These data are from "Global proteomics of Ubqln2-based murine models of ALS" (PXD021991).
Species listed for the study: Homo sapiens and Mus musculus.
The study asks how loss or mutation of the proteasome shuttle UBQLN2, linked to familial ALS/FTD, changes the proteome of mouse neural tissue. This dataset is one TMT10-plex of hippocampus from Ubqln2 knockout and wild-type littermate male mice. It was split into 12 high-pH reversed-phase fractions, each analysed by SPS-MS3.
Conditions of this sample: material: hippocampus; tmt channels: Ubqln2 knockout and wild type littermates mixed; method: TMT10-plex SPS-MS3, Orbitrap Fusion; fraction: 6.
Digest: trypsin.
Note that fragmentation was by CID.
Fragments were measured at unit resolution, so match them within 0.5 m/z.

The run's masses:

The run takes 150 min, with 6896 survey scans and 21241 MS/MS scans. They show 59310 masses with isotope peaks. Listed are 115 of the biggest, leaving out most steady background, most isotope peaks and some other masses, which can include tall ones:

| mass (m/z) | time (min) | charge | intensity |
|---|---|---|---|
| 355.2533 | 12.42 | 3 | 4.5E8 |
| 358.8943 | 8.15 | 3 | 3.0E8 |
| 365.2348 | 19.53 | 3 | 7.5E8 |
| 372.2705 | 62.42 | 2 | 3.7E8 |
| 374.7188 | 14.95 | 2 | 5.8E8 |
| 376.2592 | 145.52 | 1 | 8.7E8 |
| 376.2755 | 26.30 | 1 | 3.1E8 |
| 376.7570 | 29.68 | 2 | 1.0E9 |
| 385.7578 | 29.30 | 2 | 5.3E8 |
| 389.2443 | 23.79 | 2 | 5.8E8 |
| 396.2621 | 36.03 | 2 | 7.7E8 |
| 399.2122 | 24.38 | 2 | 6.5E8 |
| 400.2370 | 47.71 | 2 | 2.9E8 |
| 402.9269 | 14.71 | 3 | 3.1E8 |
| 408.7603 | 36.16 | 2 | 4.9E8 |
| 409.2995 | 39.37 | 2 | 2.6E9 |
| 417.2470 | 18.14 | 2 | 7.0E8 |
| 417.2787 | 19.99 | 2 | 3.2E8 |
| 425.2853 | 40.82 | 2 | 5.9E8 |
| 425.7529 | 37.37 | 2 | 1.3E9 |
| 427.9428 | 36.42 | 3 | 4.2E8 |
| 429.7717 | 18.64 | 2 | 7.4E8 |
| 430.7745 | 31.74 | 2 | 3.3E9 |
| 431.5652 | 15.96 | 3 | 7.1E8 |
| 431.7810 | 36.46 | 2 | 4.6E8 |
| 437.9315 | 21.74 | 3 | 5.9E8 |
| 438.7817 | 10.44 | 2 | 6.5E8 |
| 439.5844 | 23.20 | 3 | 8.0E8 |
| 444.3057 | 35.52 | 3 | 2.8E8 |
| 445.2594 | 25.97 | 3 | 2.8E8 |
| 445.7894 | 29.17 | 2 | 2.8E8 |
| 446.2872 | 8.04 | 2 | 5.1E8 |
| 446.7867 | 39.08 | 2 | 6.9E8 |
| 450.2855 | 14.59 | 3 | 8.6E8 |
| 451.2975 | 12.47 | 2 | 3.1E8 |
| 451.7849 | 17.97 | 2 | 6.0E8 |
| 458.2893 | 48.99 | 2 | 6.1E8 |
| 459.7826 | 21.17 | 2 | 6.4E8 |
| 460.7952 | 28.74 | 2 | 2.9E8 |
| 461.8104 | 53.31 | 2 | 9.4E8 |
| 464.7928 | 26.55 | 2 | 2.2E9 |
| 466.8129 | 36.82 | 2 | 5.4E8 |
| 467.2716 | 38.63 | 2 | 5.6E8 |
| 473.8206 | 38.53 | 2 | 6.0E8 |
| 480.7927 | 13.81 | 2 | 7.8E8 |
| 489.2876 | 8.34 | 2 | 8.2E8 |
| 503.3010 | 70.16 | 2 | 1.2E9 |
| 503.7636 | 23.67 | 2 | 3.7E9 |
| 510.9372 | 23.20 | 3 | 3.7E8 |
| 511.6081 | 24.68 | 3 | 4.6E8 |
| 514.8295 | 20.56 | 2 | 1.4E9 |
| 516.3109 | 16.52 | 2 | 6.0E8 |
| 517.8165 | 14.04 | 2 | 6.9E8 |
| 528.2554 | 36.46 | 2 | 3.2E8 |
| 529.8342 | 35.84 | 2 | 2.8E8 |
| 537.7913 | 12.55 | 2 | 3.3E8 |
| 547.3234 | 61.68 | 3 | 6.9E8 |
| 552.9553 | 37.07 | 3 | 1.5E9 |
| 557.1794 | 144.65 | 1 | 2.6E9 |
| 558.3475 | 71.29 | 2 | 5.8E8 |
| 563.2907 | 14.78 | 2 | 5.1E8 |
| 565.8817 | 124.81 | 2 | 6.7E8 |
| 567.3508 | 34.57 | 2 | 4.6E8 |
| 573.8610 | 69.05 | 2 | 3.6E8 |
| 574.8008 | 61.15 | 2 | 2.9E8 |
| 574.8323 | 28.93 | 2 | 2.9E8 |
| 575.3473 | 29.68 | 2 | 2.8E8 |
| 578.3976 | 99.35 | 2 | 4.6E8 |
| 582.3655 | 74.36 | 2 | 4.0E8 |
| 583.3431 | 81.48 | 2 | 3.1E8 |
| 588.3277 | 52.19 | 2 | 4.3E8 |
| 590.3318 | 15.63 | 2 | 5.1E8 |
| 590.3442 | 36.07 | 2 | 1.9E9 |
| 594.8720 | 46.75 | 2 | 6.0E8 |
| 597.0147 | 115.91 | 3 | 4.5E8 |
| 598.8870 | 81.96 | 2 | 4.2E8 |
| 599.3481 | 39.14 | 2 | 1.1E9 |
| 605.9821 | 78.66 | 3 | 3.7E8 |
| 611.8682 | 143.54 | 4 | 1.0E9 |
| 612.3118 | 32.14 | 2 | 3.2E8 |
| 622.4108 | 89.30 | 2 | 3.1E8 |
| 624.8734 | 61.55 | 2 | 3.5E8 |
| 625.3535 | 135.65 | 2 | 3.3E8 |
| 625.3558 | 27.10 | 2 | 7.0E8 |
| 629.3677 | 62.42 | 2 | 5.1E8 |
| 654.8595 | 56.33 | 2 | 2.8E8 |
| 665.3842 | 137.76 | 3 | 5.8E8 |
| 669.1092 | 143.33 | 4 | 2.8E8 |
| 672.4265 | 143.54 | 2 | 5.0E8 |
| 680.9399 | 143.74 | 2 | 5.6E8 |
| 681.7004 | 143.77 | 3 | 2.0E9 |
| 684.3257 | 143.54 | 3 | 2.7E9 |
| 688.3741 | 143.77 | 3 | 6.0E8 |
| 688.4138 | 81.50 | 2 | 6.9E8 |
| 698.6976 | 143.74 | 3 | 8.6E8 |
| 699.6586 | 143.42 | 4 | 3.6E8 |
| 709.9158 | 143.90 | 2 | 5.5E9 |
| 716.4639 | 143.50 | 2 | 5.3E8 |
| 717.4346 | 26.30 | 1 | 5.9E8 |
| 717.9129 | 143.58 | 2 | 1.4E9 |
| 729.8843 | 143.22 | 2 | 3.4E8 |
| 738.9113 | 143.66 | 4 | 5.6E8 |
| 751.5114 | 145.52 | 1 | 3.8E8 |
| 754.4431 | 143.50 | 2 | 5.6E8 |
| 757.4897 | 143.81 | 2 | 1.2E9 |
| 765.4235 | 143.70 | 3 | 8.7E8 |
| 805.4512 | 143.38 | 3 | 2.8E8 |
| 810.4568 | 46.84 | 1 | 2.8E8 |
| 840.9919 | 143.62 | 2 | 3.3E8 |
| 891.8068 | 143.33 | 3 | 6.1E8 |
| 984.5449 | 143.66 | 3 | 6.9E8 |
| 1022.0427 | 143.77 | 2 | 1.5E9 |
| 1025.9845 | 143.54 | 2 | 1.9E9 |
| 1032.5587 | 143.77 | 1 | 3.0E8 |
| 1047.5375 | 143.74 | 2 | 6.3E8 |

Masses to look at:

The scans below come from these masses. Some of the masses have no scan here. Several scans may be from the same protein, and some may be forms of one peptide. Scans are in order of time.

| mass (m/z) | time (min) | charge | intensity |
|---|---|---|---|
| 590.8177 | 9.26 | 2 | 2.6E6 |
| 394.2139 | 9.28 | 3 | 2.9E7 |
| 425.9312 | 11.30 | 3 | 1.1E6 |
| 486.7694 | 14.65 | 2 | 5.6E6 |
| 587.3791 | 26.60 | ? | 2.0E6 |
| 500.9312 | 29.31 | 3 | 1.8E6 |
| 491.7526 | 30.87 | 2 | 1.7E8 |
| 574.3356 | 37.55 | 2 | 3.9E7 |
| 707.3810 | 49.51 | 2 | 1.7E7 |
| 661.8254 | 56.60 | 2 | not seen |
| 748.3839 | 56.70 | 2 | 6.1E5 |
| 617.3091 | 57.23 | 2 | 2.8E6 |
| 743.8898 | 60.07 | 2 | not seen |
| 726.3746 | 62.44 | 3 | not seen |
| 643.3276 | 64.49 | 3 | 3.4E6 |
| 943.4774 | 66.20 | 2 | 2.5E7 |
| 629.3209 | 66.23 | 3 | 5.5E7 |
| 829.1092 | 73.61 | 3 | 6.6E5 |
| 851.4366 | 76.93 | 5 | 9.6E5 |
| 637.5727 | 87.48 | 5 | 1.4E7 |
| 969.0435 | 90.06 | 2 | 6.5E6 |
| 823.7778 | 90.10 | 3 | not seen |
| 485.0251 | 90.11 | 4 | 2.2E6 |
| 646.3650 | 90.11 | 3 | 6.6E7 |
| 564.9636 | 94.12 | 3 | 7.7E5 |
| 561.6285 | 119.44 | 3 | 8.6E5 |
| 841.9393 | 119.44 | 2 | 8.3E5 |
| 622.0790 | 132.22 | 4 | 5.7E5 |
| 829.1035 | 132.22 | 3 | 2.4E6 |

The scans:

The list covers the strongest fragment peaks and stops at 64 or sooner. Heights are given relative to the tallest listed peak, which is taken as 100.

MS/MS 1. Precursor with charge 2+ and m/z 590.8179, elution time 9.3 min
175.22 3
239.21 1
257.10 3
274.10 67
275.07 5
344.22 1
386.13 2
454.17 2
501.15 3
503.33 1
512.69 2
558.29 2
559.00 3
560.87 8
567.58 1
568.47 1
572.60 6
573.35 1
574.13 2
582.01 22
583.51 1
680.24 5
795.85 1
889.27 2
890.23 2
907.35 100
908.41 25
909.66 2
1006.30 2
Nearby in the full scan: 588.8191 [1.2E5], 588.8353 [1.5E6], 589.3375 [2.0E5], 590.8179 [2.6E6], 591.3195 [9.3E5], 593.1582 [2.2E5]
Possible peptides:
1. [+229.1629]-RDYQDVR - 0.90
Source protein: Plasma membrane calcium-transporting ATPase 1 (Atp2b1, G5E829)
Explained peaks:
907.35  b5
274.10  y2
908.41  b5 iso1
582.01  prec-H2O(2+)
680.24  y5
501.15  b2
257.10  y2-NH3
175.22  y1
386.13  b1
1006.30  b6

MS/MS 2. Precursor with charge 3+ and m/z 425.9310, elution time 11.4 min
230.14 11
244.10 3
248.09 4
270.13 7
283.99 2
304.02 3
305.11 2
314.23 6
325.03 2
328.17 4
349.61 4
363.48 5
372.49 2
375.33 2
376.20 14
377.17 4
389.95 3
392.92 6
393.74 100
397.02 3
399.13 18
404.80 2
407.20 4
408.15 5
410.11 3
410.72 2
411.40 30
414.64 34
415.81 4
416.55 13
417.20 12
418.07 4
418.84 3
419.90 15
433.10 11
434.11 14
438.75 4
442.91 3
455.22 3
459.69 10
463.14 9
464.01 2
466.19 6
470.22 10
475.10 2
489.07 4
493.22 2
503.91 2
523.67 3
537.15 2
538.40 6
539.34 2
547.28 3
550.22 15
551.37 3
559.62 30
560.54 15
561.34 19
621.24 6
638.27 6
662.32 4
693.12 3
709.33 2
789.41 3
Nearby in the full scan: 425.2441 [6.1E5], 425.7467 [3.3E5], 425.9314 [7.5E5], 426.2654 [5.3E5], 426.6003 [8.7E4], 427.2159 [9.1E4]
Possible peptides:
1. [+229.1629]-RTPAASSK[+229.1629] - 0.98
Source protein: Lethal(2) giant larvae protein homolog 1 (Llgl1, Q80Y17)
Explained peaks:
419.90  prec-H2O(3+)
550.22  y3
376.20  y1
470.22  b2-NH3
463.14  y2
621.24  y4
377.17  y1 iso1
789.41  y6
551.37  y3 iso1
464.01  y2 iso1

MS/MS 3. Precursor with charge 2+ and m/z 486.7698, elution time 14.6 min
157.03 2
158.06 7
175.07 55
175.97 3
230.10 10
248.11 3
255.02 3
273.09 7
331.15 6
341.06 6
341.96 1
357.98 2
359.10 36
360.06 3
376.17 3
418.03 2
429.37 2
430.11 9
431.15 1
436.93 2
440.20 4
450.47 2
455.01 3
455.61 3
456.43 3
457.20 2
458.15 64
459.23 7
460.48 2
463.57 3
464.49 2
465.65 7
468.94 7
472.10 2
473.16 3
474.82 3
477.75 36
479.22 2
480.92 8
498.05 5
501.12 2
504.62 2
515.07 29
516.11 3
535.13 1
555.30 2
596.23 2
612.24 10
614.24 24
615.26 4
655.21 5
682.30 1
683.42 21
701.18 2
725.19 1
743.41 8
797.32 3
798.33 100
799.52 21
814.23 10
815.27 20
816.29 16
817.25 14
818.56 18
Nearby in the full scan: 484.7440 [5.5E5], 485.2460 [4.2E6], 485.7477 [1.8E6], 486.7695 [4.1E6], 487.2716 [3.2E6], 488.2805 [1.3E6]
Possible peptides:
1. [+229.1629]-EVPGADR - 0.98
Source protein: Splicing regulator ARVCF (Arvcf, P98203)
Explained peaks:
798.33  b6
458.15  b2
175.07  y1
359.10  b1
477.75  prec-H2O(2+)
515.07  y5
614.24  y6
799.52  b6 iso1
683.42  b5
612.24  b4
430.11  a2
158.06  y1-NH3
273.09  y2-NH3
459.23  b2 iso1
331.15  a1
498.05  y5-NH3
615.26  y6 iso1
440.20  b2-H2O
516.11  y5 iso1
360.06  b1 iso1
555.30  b3

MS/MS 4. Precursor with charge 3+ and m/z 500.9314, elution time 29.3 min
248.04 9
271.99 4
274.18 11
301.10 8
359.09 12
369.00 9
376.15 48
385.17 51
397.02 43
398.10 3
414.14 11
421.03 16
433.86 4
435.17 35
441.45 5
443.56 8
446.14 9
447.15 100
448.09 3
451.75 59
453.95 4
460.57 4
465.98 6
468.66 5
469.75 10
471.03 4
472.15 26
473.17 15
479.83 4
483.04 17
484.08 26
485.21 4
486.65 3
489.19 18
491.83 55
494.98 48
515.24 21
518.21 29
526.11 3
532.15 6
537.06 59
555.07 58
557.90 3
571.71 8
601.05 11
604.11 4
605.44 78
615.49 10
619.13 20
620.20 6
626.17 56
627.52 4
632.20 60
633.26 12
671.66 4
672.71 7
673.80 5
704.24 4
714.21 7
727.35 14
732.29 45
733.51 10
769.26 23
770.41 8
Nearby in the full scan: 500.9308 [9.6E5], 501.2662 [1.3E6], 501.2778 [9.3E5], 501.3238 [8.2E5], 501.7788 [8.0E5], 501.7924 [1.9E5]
Possible peptides:
1. [+229.1629]-SSQSLHC[+57.0215]LSPR - 0.99
Source protein: Copine-6 (Cpne6, Q9Z140)
Explained peaks:
632.20  y5
385.17  y6(2+)
376.15  a2
494.98  prec-H2O(3+)
732.29  b5
435.17  b6(2+)
472.15  y4
769.26  y6
515.24  b7(2+) or b3-NH3
619.13  b4
633.26  y5 iso1
359.09  y3
615.49  b9(2+)
571.71  b8(2+)
770.41  y6 iso1
620.20  b4 iso1
532.15  b3
271.99  y2

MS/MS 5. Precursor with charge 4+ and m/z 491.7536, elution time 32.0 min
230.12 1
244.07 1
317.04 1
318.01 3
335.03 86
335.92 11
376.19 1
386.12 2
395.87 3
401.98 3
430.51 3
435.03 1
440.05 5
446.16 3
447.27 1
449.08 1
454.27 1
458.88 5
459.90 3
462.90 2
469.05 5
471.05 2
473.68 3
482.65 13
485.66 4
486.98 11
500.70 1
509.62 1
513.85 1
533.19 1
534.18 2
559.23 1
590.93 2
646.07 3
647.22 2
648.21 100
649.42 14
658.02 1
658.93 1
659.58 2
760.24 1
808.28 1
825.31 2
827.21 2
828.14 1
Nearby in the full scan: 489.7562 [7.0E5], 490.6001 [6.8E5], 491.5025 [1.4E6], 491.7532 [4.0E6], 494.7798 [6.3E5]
Possible peptides:
1. [+229.1629]-QESADHEGPHSLTLGR picked at isotope +1 - 0.60
Source protein: Spectrin beta chain (Sptbn4, Q8VIE5), if the peptide is right
Explained peaks:
446.16  y4
646.07  y6
401.98  y11(3+)
447.27  y4 iso1

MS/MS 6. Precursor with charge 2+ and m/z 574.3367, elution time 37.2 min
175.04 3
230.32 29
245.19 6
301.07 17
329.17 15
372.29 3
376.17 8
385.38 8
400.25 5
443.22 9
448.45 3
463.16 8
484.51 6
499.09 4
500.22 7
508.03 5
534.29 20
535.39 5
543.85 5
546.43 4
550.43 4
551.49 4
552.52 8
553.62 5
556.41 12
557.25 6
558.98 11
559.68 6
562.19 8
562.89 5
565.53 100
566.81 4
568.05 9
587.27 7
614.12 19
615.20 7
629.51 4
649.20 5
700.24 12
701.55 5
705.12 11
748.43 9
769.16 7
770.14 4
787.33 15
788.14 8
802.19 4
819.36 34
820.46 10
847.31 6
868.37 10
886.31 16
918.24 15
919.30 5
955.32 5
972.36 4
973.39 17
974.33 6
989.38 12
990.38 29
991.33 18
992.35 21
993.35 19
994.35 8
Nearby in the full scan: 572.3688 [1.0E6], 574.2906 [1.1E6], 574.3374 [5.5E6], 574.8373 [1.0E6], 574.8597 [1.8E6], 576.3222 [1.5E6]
Possible peptides:
1. [+229.1629]-VNGSLSVSR - 0.99
Source protein: Protein phosphatase 1E (Ppm1e, Q80TL0)
Explained peaks:
565.53  prec-H2O(2+)
819.36  y8
973.39  b8
301.07  a1
886.31  b7
329.17  b1
787.33  b6
700.24  b5
705.12  y7
868.37  b7-H2O
820.46  y8 iso1
443.22  b2
788.14  b6 iso1
587.27  b4
500.22  b3
974.33  b8 iso1
955.32  b8-H2O
802.19  y8-NH3
175.04  y1

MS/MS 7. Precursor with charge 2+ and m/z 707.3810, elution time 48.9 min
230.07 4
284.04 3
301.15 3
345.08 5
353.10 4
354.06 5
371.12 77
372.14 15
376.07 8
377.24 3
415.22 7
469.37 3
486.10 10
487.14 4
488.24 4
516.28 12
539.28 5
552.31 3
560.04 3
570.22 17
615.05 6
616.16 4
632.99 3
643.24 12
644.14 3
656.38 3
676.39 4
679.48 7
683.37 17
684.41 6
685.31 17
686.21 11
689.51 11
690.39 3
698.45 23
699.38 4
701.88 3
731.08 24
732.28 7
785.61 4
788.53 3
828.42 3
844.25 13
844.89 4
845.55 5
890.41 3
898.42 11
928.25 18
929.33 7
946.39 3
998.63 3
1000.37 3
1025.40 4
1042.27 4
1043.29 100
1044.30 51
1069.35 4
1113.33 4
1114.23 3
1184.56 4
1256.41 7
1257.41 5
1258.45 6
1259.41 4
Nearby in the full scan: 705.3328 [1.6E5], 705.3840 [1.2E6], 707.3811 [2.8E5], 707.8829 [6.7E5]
Possible peptides:
1. [+229.1629]-ANTPSVEDPVR - 0.99
Source protein: Phospholipid phosphatase-related protein type 4 (Plppr4, Q7TME0)
Explained peaks:
1043.29  b8
371.12  y3
1044.30  b8 iso1
698.45  prec-H2O(2+)
928.25  b7
683.37  b5-NH3
372.14  y3 iso1
516.28  b3
898.42  y8
486.10  y4
415.22  b2
929.33  b7 iso1
615.05  y5
684.41  b5-NH3 iso1
354.06  y3-NH3
1113.33  y10
353.10  y3-H2O
1025.40  b8-H2O
487.14  y4 iso1
301.15  b1
1114.23  y10 iso1

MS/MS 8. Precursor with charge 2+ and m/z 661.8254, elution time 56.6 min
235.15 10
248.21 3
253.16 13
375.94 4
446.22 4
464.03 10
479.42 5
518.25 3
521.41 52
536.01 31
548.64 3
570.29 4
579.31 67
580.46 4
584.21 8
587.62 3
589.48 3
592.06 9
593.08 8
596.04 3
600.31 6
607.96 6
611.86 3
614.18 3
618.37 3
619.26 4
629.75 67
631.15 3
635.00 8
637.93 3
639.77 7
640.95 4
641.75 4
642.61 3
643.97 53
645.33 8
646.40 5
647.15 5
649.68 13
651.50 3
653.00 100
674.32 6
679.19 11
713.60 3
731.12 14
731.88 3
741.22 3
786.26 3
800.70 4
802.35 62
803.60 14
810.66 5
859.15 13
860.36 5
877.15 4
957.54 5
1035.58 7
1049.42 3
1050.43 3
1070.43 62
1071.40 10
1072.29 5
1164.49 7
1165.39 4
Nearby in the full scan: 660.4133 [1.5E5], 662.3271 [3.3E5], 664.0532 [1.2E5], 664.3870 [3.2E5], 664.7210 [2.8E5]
Possible peptides:
1. [+229.1629]-DTPTSAGPNSF - 0.99
Source protein: PEST proteolytic signal-containing nuclear protein (Pcnp, Q6P8I4)
Explained peaks:
653.00  prec-H2O(2+)
1070.43  b9
802.35  b6
643.97  b4
521.41  y5
731.12  b5
859.15  b7
253.16  y2
679.19  y7
1071.40  b9 iso1
464.03  y4
235.15  y2-H2O
592.06  y6
877.15  y9

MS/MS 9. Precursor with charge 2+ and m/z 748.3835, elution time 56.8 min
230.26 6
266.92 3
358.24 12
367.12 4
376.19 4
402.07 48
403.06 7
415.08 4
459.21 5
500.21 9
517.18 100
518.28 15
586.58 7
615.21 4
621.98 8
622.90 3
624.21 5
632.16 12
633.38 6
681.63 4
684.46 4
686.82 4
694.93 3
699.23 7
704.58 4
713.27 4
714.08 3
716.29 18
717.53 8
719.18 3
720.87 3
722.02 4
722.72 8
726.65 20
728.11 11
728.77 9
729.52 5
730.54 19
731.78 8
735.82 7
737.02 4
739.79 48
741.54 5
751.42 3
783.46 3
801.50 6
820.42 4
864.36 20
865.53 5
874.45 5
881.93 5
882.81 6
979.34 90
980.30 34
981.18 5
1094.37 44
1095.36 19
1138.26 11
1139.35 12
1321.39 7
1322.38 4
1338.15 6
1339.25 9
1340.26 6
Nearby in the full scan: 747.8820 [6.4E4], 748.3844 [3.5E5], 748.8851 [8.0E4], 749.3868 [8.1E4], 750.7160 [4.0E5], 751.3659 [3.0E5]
Possible peptides:
1. [+229.1629]-QTYELN[+0.9840]DLNR - 0.99
Source protein: Phospholipid phosphatase-related protein type 4 (Plppr4, Q7TME0)
Explained peaks:
517.18  y4
979.34  b6
402.07  y3
739.79  prec-H2O(2+)
1094.37  b7
980.30  b6 iso1
864.36  b5
1095.36  b7 iso1
518.28  y4 iso1
358.24  b1
632.16  y5
1138.26  y9
1321.39  b9
403.06  y3 iso1
865.53  b5 iso1
459.21  b2
615.21  y5-NH3
1322.38  b9 iso1

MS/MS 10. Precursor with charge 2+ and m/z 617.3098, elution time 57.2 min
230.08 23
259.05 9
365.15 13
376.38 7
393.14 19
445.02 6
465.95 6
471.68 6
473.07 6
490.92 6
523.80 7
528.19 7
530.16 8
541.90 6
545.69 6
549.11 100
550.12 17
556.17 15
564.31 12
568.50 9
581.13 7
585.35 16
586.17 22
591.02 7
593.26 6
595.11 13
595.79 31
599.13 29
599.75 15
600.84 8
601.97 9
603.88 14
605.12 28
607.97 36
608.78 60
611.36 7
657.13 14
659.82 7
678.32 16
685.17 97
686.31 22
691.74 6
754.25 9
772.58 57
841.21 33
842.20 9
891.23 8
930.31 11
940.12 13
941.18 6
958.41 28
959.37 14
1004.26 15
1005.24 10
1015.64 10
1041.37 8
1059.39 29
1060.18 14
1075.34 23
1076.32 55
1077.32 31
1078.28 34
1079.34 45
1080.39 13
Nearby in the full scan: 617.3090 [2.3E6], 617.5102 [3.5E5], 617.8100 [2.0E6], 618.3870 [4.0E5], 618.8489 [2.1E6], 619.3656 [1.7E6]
Possible peptides:
1. [+229.1629]-YYESWTR - 0.99
Source protein: Brain and acute leukemia cytoplasmic protein (Baalc, Q8VHV1)
Explained peaks:
549.11  y4
685.17  b3
607.97  prec-H2O(2+)
841.21  y6
1059.39  b6
958.41  b5
686.31  b3 iso1
393.14  b1
550.12  y4 iso1
678.32  y5
556.17  b2
959.37  b5 iso1
657.13  a3
365.15  a1
754.25  b4-H2O
842.20  y6 iso1
259.05  y2-NH3
1041.37  b6-H2O
528.19  a2
445.02  y3-NH3

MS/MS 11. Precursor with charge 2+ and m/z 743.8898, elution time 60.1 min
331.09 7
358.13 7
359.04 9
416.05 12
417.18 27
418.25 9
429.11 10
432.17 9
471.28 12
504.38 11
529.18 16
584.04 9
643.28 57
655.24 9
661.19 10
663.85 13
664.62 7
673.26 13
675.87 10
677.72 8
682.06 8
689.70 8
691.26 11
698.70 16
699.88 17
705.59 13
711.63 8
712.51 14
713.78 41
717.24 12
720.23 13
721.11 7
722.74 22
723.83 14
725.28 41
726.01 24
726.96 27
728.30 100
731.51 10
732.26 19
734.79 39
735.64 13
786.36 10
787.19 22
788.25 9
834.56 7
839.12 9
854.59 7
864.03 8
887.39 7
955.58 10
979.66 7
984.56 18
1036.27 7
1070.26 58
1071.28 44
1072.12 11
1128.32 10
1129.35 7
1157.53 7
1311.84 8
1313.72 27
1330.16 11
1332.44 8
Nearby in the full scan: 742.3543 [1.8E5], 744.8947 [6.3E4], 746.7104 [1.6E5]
Possible peptides:
1. [+229.1629]-EGLSGNPADLER - 0.98
Source protein: Plasma membrane calcium-transporting ATPase 1 (Atp2b1, G5E829)
Explained peaks:
1070.26  b9
734.79  prec-H2O(2+)
417.18  y3
787.19  b6
529.18  b3
673.26  b5
416.05  b2
1128.32  y11
418.25  y3 iso1
359.04  b1
655.24  b5-H2O
788.25  b6 iso1
682.06  y6-H2O
331.09  a1
1129.35  y11 iso1

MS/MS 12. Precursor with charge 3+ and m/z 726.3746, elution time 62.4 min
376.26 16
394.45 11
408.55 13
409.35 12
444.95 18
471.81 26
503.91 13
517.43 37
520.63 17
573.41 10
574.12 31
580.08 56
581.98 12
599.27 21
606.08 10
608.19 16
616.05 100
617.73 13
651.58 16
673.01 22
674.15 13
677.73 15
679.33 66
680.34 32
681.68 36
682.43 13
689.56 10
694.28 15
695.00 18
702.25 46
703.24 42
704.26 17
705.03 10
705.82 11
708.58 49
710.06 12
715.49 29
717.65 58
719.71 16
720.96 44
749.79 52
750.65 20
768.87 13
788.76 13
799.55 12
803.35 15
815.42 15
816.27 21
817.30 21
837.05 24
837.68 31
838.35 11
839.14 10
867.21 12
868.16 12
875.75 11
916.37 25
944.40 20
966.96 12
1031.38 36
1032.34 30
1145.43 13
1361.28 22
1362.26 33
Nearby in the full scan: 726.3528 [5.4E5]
Possible peptides:
1. [+229.1629]-VNHVHGC[+57.0215]LSELQEQAAR - 0.99
Source protein: Spectrin beta chain (Sptbn4, Q8VIE5)
Explained peaks:
679.33  b4
580.08  b3
749.79  y13(2+)
702.25  y6
517.43  b7(2+)
1031.38  y9
681.68  b10(2+) or y12(2+)
680.34  b4 iso1
574.12  y5
1032.34  y9 iso1
816.27  b5
944.40  y8
444.95  y4
608.19  b9-H2O(2+)
815.42  y7
408.55  b5(2+) or y7(2+)
799.55  y14(2+)

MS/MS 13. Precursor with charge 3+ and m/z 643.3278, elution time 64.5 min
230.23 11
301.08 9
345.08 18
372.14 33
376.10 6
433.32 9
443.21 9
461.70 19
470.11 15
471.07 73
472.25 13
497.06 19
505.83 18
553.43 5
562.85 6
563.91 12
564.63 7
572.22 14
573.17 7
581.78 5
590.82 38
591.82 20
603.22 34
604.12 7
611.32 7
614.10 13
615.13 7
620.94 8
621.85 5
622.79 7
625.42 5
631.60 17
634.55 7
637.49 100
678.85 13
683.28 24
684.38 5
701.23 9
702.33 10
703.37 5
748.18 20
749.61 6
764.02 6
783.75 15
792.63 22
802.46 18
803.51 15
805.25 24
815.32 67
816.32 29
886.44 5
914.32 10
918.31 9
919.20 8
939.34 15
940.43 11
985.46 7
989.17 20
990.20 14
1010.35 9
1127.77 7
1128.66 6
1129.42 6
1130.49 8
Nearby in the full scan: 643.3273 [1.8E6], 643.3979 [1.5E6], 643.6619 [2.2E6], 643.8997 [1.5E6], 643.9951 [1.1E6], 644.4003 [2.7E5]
Possible peptides:
1. [+229.1629]-N[+0.9840]GSSGDGIAHTEGILNR - 0.98
Source protein: Phospholipid phosphatase-related protein type 4 (Plppr4, Q7TME0)
Explained peaks:
637.49  prec-H2O(3+)
471.07  b3-H2O
590.82  y11(2+)
805.25  b7
683.28  y6-H2O
792.63  y16(2+)
748.18  b6
802.46  y7
345.08  b1
505.83  y9(2+)
939.34  y8
470.11  y8(2+)
572.22  y5
472.25  b3-H2O iso1
614.10  b11(2+)
678.85  b12(2+)
563.91  b10(2+)
940.43  y8 iso1
1010.35  y9
701.23  y6
918.31  b8
684.38  y6-H2O iso1
581.78  y11-H2O(2+)

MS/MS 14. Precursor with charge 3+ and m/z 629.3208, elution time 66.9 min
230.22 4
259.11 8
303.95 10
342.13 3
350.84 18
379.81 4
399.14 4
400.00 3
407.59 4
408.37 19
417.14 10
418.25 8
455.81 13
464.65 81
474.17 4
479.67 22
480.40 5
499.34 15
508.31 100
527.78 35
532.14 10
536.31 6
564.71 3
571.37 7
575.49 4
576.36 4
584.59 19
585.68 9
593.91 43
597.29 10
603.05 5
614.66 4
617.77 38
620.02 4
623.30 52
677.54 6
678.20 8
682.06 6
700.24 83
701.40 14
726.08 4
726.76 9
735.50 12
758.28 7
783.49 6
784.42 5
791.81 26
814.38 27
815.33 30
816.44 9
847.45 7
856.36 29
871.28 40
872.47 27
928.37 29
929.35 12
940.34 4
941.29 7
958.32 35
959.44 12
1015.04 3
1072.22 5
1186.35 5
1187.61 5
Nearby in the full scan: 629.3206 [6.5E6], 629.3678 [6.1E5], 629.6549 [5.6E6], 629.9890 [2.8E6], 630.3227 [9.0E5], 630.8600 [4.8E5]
Against scan 11, the neutral mass is about 399.18 Da heavier. The peaks in common include scan 11's y3. Shifted by that mass: scan 11's b1 to 758.28 (b5 here), b2 to 815.33 (b6 here), b3 to 928.37 (b7 here), b6 to 1186.35 (b10 here).
Possible peptides:
1. [+229.1629]-TSPNEGLSGNPADLER - 0.99
Source protein: Plasma membrane calcium-transporting ATPase 1 (Atp2b1, G5E829)
Explained peaks:
508.31  b8(2+)
700.24  y6
464.65  b7(2+)
623.30  prec-H2O(3+)
593.91  b10(2+)
871.28  y8
527.78  b9-H2O(2+)
958.32  y9
815.33  b6
928.37  b7
856.36  b15(2+)
814.38  y7
872.47  y8 iso1
791.81  b14(2+)
479.67  y9(2+)
584.59  b10-H2O(2+)
350.84  y6(2+)
499.34  b8-H2O(2+)
701.40  y6 iso1
959.44  y9 iso1
929.35  b7 iso1
735.50  b13(2+)
417.14  y3
303.95  y2
532.14  y4
816.44  b6 iso1
678.20  b12(2+)
758.28  b5
941.29  y9-NH3
847.45  b15-H2O(2+)
536.31  y10(2+)
1186.35  b10
940.34  y9-H2O
399.14  y3-H2O
407.59  y7(2+)
564.71  y11(2+)

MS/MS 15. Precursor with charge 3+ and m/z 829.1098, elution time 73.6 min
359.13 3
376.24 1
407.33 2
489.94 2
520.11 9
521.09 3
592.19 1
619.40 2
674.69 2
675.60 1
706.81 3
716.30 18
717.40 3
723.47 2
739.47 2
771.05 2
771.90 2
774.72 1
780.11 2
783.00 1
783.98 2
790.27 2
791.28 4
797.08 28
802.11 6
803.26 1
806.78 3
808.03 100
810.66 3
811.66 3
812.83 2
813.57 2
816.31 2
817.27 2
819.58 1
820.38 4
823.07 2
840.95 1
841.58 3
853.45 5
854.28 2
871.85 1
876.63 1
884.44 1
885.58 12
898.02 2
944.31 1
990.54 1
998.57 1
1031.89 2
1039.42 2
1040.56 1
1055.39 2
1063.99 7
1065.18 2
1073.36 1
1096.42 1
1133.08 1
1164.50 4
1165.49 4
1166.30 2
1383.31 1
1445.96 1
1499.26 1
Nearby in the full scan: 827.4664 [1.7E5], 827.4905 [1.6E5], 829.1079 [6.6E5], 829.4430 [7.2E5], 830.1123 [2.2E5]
Possible peptides:
1. [+229.1629]-EPK[+229.1629]PEPM[+15.9949]EEDLPENK[+229.1629] - 0.99
Source protein: Stress-induced-phosphoprotein 1 (Stip1, Q60864)
Explained peaks:
716.30  y4
885.58  b11(2+)
520.11  b5(2+)
1063.99  y14(2+)
717.40  y4 iso1
706.81  b8(2+)
813.57  b3
407.33  b3(2+)
619.40  y3

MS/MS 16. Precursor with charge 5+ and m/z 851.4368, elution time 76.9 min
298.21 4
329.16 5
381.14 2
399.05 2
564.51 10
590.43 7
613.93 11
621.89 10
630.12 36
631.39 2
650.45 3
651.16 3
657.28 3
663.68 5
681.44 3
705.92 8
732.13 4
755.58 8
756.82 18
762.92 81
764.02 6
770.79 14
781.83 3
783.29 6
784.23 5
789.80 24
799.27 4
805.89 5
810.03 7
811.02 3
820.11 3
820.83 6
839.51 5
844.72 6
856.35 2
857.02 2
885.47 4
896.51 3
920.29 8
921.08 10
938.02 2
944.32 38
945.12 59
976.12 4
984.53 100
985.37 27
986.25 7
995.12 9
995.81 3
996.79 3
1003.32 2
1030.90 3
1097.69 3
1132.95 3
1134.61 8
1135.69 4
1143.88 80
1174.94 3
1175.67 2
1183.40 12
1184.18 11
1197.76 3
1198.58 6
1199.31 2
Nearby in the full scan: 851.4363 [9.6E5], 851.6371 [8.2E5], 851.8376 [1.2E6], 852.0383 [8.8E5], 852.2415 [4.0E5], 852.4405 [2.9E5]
Possible peptides:
1. [+229.1629]-VPQESK[+229.1629]DPAEGN[+0.9840]GAQPEATPGDGDK[+229.1629]PEETQEK[+229.1629] - 0.80
Source protein: Neutral alpha-glucosidase AB (Ganab, Q8BHN3), if the peptide is right
Explained peaks:
984.53  b15(2+)
762.92  y17(3+)
1143.88  y17(2+)
944.32  y13(2+)
770.79  b10(2+)
1183.40  b19(2+)
564.51  b6(2+)
621.89  b7(2+)
995.12  y14(2+)
1134.61  y17-H2O(2+)
920.29  b14(2+)
329.16  b1
1097.69  b17(2+)

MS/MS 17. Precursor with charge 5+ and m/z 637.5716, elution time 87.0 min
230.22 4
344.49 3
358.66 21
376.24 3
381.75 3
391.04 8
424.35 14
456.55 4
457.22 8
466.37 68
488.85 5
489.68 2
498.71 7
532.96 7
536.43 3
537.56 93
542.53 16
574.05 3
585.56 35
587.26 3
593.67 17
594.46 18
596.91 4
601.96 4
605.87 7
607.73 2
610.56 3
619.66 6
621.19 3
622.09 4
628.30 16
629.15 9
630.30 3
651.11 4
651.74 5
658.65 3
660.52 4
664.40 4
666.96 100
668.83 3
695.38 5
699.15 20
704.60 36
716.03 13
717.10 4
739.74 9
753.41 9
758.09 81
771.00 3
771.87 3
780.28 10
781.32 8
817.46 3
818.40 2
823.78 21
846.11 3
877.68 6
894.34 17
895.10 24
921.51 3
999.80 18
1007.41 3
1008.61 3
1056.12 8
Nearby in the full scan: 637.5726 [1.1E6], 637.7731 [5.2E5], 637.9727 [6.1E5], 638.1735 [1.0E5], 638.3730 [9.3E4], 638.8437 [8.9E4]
Possible peptides:
1. [+229.1629]-K[+229.1629]EPK[+229.1629]PEPMEEDLPENK[+229.1629]K[+229.1629] - 0.99
Source protein: Stress-induced-phosphoprotein 1 (Stip1, Q60864)
Explained peaks:
666.96  b11(3+)
537.56  y5(2+)
704.60  b12(3+)
585.56  b9(3+)
823.78  y15(3+)
358.66  b2(2+)
699.15  b6(2+)
999.80  b11(2+)
894.34  y11(2+)
542.53  b8(3+)
424.35  y3(2+)
716.03  y8(2+)
1056.12  b12(2+)
877.68  b9(2+)
376.24  y1
846.11  y10(2+)

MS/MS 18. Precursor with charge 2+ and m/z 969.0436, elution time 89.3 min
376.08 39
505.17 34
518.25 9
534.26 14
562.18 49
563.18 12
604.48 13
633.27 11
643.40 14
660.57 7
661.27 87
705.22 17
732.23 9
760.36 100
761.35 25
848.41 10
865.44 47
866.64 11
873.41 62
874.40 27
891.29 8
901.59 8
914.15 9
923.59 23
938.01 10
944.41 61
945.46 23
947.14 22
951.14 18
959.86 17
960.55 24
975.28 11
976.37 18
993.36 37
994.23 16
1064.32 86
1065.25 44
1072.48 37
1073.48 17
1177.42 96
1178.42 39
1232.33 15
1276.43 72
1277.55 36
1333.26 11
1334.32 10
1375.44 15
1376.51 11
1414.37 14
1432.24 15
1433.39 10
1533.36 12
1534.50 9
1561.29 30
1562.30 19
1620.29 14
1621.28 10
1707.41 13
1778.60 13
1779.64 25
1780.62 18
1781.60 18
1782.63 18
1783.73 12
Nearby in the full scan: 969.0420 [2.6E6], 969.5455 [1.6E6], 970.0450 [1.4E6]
Possible peptides:
1. [+229.1629]-SSGTVVLAQC[+57.0215]TVEK[+229.1629] - 0.99
Source protein: Copine-6 (Cpne6, Q9Z140)
Explained peaks:
760.36  b6
1177.42  y8
661.27  b5
1064.32  y7
1276.43  y9
873.41  b7
944.41  b8
562.18  b4
865.44  y5
1065.25  y7 iso1
1178.42  y8 iso1
376.08  a2 or y1
993.36  y6
1072.48  b9
1277.55  y9 iso1
505.17  y2
874.40  b7 iso1
761.35  b6 iso1
945.46  b8 iso1
976.37  y6-NH3
705.22  y4
1073.48  b9 iso1
959.86  prec-H2O(2+)
994.23  y6 iso1
534.26  a4
563.18  b4 iso1
633.27  a5
732.23  a6

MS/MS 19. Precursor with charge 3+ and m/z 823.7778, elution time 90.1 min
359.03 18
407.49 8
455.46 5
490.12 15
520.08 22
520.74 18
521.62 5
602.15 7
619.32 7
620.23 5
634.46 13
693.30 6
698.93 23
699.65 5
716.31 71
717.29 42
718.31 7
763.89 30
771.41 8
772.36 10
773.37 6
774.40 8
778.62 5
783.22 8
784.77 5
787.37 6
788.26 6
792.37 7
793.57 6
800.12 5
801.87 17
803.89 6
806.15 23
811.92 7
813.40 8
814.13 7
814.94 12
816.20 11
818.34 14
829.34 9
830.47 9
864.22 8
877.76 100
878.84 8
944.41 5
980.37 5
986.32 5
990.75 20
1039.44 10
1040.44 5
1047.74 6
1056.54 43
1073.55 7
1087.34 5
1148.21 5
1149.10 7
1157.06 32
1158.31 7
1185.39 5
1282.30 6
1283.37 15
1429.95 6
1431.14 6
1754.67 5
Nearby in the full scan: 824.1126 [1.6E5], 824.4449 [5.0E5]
Against scan 15, this peptide measures about 16.00 Da lighter. Shared peaks include scan 15's b3, b5(2+), y3 and y4. Shifted by that mass, divided by the ion's charge: scan 15's b8(2+) to 698.93, b11(2+) to 877.76.
Possible peptides:
1. [+229.1629]-EPK[+229.1629]PEPMEEDLPENK[+229.1629] - 0.99
Source protein: Stress-induced-phosphoprotein 1 (Stip1, Q60864)
Explained peaks:
877.76  b11(2+)
716.31  y4
1056.54  y14(2+)
717.29  y4 iso1
763.89  b9(2+)
698.93  b8(2+)
520.08  b5(2+)
990.75  b13(2+)
359.03  b1
490.12  y2
634.46  b7(2+)
1039.44  b5
829.34  y5
813.40  b3
771.41  y11-H2O(2+)
1073.55  y7
619.32  y3
811.92  b10-H2O(2+)
944.41  y6
1185.39  y8-NH3
1040.44  b5 iso1

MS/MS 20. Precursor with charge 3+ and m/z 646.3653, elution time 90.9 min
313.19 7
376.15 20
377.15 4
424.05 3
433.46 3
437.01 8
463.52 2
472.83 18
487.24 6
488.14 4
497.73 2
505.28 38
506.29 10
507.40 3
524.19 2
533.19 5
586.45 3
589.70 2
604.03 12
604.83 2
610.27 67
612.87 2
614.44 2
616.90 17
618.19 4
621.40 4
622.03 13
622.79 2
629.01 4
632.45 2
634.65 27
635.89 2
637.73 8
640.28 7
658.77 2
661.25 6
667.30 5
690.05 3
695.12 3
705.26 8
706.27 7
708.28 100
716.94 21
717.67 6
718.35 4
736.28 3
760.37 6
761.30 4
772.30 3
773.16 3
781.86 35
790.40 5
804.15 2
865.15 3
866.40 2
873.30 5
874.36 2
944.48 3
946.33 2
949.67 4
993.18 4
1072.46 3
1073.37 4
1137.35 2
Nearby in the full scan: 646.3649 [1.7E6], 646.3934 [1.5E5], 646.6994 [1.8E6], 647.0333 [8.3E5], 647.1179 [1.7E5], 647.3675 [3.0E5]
Same neutral mass as scan 18, in a different charge state, but 2 min later. The peaks in common include scan 18's b5, b6, b7, b8, b9, y2 and y4.
Possible peptides:
1. [+229.1629]-SSGTVVLAQC[+57.0215]TVEK[+229.1629] - 0.99
Source protein: Copine-6 (Cpne6, Q9Z140)
Explained peaks:
505.28  y2
781.86  b13(2+)
716.94  b12(2+)
376.15  y1
472.83  b8(2+)
616.90  b10(2+)
604.03  y3
506.29  y2 iso1
437.01  b7(2+)
705.26  y4
760.37  b6
487.24  y2-H2O
661.25  b5
873.30  b7
377.15  y1 iso1
761.30  b6 iso1
944.48  b8
1072.46  b9
874.36  b7 iso1

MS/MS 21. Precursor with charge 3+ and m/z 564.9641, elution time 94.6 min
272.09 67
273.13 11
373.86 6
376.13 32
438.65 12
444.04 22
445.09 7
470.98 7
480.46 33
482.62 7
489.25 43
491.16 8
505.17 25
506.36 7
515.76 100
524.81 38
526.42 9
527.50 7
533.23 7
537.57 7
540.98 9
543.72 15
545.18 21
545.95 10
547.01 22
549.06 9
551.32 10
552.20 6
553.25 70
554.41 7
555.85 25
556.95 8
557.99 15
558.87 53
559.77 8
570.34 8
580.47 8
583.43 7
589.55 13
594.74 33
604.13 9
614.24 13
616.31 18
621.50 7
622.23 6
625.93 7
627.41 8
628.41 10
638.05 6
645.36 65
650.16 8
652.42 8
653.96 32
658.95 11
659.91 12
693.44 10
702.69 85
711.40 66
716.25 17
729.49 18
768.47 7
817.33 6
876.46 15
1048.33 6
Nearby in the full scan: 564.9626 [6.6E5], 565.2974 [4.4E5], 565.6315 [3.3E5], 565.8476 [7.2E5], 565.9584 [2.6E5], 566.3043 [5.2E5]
Possible peptides:
1. [+229.1629]-TVAIDFTASNGDPR - 0.99
Source protein: Copine-6 (Cpne6, Q9Z140) (or a close relative)
Explained peaks:
515.76  b8-H2O(2+)
272.09  y2
711.40  b12(2+)
645.36  y6
558.87  prec-H2O(3+)
489.25  b7(2+)
524.81  b8(2+)
480.46  b7-H2O(2+)
653.96  b11(2+)
444.04  y4
729.49  b5
616.31  b10-H2O(2+)
716.25  y7
876.46  b6
557.99  y5
614.24  b4
445.09  y4 iso1
482.62  y9(2+)
1048.33  b8
817.33  y8

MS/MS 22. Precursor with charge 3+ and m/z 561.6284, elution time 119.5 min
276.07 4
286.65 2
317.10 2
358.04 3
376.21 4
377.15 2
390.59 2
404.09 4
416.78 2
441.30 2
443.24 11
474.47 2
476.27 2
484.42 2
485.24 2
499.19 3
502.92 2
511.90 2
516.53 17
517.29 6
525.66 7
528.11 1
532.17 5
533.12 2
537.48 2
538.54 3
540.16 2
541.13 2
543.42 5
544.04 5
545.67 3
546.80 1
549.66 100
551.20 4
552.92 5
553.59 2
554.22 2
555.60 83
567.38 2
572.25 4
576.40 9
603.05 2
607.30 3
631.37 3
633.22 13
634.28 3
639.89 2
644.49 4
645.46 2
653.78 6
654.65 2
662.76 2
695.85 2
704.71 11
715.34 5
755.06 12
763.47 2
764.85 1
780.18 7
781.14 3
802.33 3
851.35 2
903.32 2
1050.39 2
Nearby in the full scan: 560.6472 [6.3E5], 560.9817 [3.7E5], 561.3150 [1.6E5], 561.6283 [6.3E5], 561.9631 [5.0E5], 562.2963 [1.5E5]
Possible peptides:
1. [+229.1629]-DWLASTFTQQTR - 0.99
Source protein: Dual specificity calcium/calmodulin-dependent 3',5'-cyclic nucleotide phosphodiesterase 1B (Pde1b, Q01065)
Explained peaks:
555.60  prec-H2O(3+)
516.53  b7-H2O(2+)
633.22  y5
755.06  b11(2+)
443.24  b6-H2O(2+)
704.71  b10(2+)
576.40  b8(2+)
525.66  b7(2+)
532.17  y4
715.34  b4
276.07  y2
404.09  y3
634.28  y5 iso1
802.33  b5
390.59  y6(2+)
441.30  y7(2+)
533.12  y4 iso1
903.32  b6

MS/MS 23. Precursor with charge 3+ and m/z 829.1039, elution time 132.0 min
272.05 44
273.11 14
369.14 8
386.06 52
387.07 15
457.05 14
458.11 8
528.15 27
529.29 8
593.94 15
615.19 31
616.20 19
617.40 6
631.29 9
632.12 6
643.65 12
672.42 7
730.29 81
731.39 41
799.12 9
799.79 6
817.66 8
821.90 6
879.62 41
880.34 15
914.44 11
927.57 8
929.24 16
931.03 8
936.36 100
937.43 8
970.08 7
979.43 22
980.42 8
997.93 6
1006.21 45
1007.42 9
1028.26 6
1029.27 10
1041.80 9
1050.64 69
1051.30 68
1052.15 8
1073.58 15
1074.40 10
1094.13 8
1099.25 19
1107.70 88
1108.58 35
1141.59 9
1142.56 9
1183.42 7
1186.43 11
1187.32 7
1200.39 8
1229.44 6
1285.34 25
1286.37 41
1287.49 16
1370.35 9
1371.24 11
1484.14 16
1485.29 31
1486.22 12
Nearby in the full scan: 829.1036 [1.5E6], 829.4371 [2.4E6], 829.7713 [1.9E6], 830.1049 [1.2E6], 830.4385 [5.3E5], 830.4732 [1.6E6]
Possible peptides:
1. [+229.1629]-NASEVPM[+15.9949]VLVGTQDAISAANPR - 0.99
Source protein: Arf-GAP with GTPase, ANK repeat and PH domain-containing protein 3 (Agap3, Q8VHH5)
Explained peaks:
936.36  b16(2+)
1107.70  b20(2+)
730.29  b5
1050.64  b19(2+)
386.06  y3
1006.21  b18-H2O(2+)
272.05  y2
731.39  b5 iso1
879.62  b15(2+)
615.19  y6
528.15  y5
979.43  b17(2+)
387.07  y3 iso1
593.94  b9(2+)
1073.58  b8
457.05  y4
914.44  y9
1186.43  b9
1074.40  b8 iso1
631.29  b4
1200.39  y12
529.29  y5 iso1
369.14  y3-NH3
1183.42  y12-NH3
1187.32  b9 iso1

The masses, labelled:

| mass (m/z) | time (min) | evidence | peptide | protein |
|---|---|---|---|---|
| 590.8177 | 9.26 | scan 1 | [+229.1629]-RDYQDVR | Atp2b1 |
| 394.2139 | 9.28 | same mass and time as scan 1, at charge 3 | [+229.1629]-RDYQDVR | Atp2b1 |
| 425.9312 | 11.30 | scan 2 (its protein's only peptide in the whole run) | [+229.1629]-RTPAASSK[+229.1629] | Llgl1 (rests on one peptide) |
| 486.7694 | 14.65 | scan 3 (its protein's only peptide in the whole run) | [+229.1629]-EVPGADR | Arvcf (rests on one peptide) |
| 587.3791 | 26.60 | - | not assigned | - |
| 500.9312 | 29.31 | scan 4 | [+229.1629]-SSQSLHC[+57.0215]LSPR | Cpne6 |
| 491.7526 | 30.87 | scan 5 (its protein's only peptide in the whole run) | [+229.1629]-QESADHEGPHSLTLGR picked at isotope +1 (uncertain) | Sptbn4, if the peptide is right (rests on one peptide) |
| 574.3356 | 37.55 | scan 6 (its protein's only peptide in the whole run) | [+229.1629]-VNGSLSVSR | Ppm1e (rests on one peptide) |
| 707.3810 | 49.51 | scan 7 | [+229.1629]-ANTPSVEDPVR | Plppr4 |
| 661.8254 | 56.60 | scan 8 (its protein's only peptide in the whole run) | [+229.1629]-DTPTSAGPNSF | Pcnp (rests on one peptide) |
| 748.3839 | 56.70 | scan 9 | [+229.1629]-QTYELN[+0.9840]DLNR | Plppr4 |
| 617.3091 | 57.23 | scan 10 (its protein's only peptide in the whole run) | [+229.1629]-YYESWTR | Baalc (rests on one peptide) |
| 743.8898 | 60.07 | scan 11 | [+229.1629]-EGLSGNPADLER | Atp2b1 |
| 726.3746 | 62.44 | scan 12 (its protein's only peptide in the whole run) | [+229.1629]-VNHVHGC[+57.0215]LSELQEQAAR | Sptbn4 (rests on one peptide) |
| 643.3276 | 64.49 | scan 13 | [+229.1629]-N[+0.9840]GSSGDGIAHTEGILNR | Plppr4 |
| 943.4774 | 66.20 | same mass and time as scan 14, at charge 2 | [+229.1629]-TSPNEGLSGNPADLER | Atp2b1 |
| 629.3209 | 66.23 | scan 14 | [+229.1629]-TSPNEGLSGNPADLER | Atp2b1 |
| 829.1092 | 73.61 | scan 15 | [+229.1629]-EPK[+229.1629]PEPM[+15.9949]EEDLPENK[+229.1629] | Stip1 |
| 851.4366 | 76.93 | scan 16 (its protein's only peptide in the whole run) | [+229.1629]-VPQESK[+229.1629]DPAEGN[+0.9840]GAQPEATPGDGDK[+229.1629]PEETQEK[+229.1629] (uncertain) | Ganab, if the peptide is right (rests on one peptide) |
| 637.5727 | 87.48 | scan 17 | [+229.1629]-K[+229.1629]EPK[+229.1629]PEPMEEDLPENK[+229.1629]K[+229.1629] | Stip1 |
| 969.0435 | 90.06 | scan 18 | [+229.1629]-SSGTVVLAQC[+57.0215]TVEK[+229.1629] | Cpne6 |
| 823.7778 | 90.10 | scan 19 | [+229.1629]-EPK[+229.1629]PEPMEEDLPENK[+229.1629] | Stip1 |
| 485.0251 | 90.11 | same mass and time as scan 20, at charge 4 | [+229.1629]-SSGTVVLAQC[+57.0215]TVEK[+229.1629] | Cpne6 |
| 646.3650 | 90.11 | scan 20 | [+229.1629]-SSGTVVLAQC[+57.0215]TVEK[+229.1629] | Cpne6 |
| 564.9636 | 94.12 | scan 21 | [+229.1629]-TVAIDFTASNGDPR | Cpne6 (or a close relative) |
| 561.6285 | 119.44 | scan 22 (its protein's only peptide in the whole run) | [+229.1629]-DWLASTFTQQTR | Pde1b (rests on one peptide) |
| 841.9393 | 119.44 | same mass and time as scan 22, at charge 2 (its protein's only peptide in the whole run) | [+229.1629]-DWLASTFTQQTR | Pde1b (rests on one peptide) |
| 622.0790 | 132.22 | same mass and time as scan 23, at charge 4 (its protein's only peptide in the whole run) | [+229.1629]-NASEVPM[+15.9949]VLVGTQDAISAANPR | Agap3 (rests on one peptide) |
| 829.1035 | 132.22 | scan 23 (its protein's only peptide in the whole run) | [+229.1629]-NASEVPM[+15.9949]VLVGTQDAISAANPR | Agap3 (rests on one peptide) |

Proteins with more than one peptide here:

- Scans 1, 11 and 14: 3 peptides of Plasma membrane calcium-transporting ATPase 1 (Atp2b1, G5E829). These scans cover residues 65-80 and 558-564 of its 1220 residues.
- Scans 4, 18, 20 and 21: 3 peptides of Copine-6 (Cpne6, Q9Z140). These scans cover residues 278-291 and 308-332 of its 557 residues. 1 of the peptides could also come from a close relative.
- Scans 7, 9 and 13: 3 peptides of Phospholipid phosphatase-related protein type 4 (Plppr4, Q7TME0). These scans cover residues 363-379, 421-431 and 662-671 of its 766 residues.
- Scans 15, 17 and 19: 2 peptides of Stress-induced-phosphoprotein 1 (Stip1, Q60864). These scans cover residues 207-223 of its 543 residues.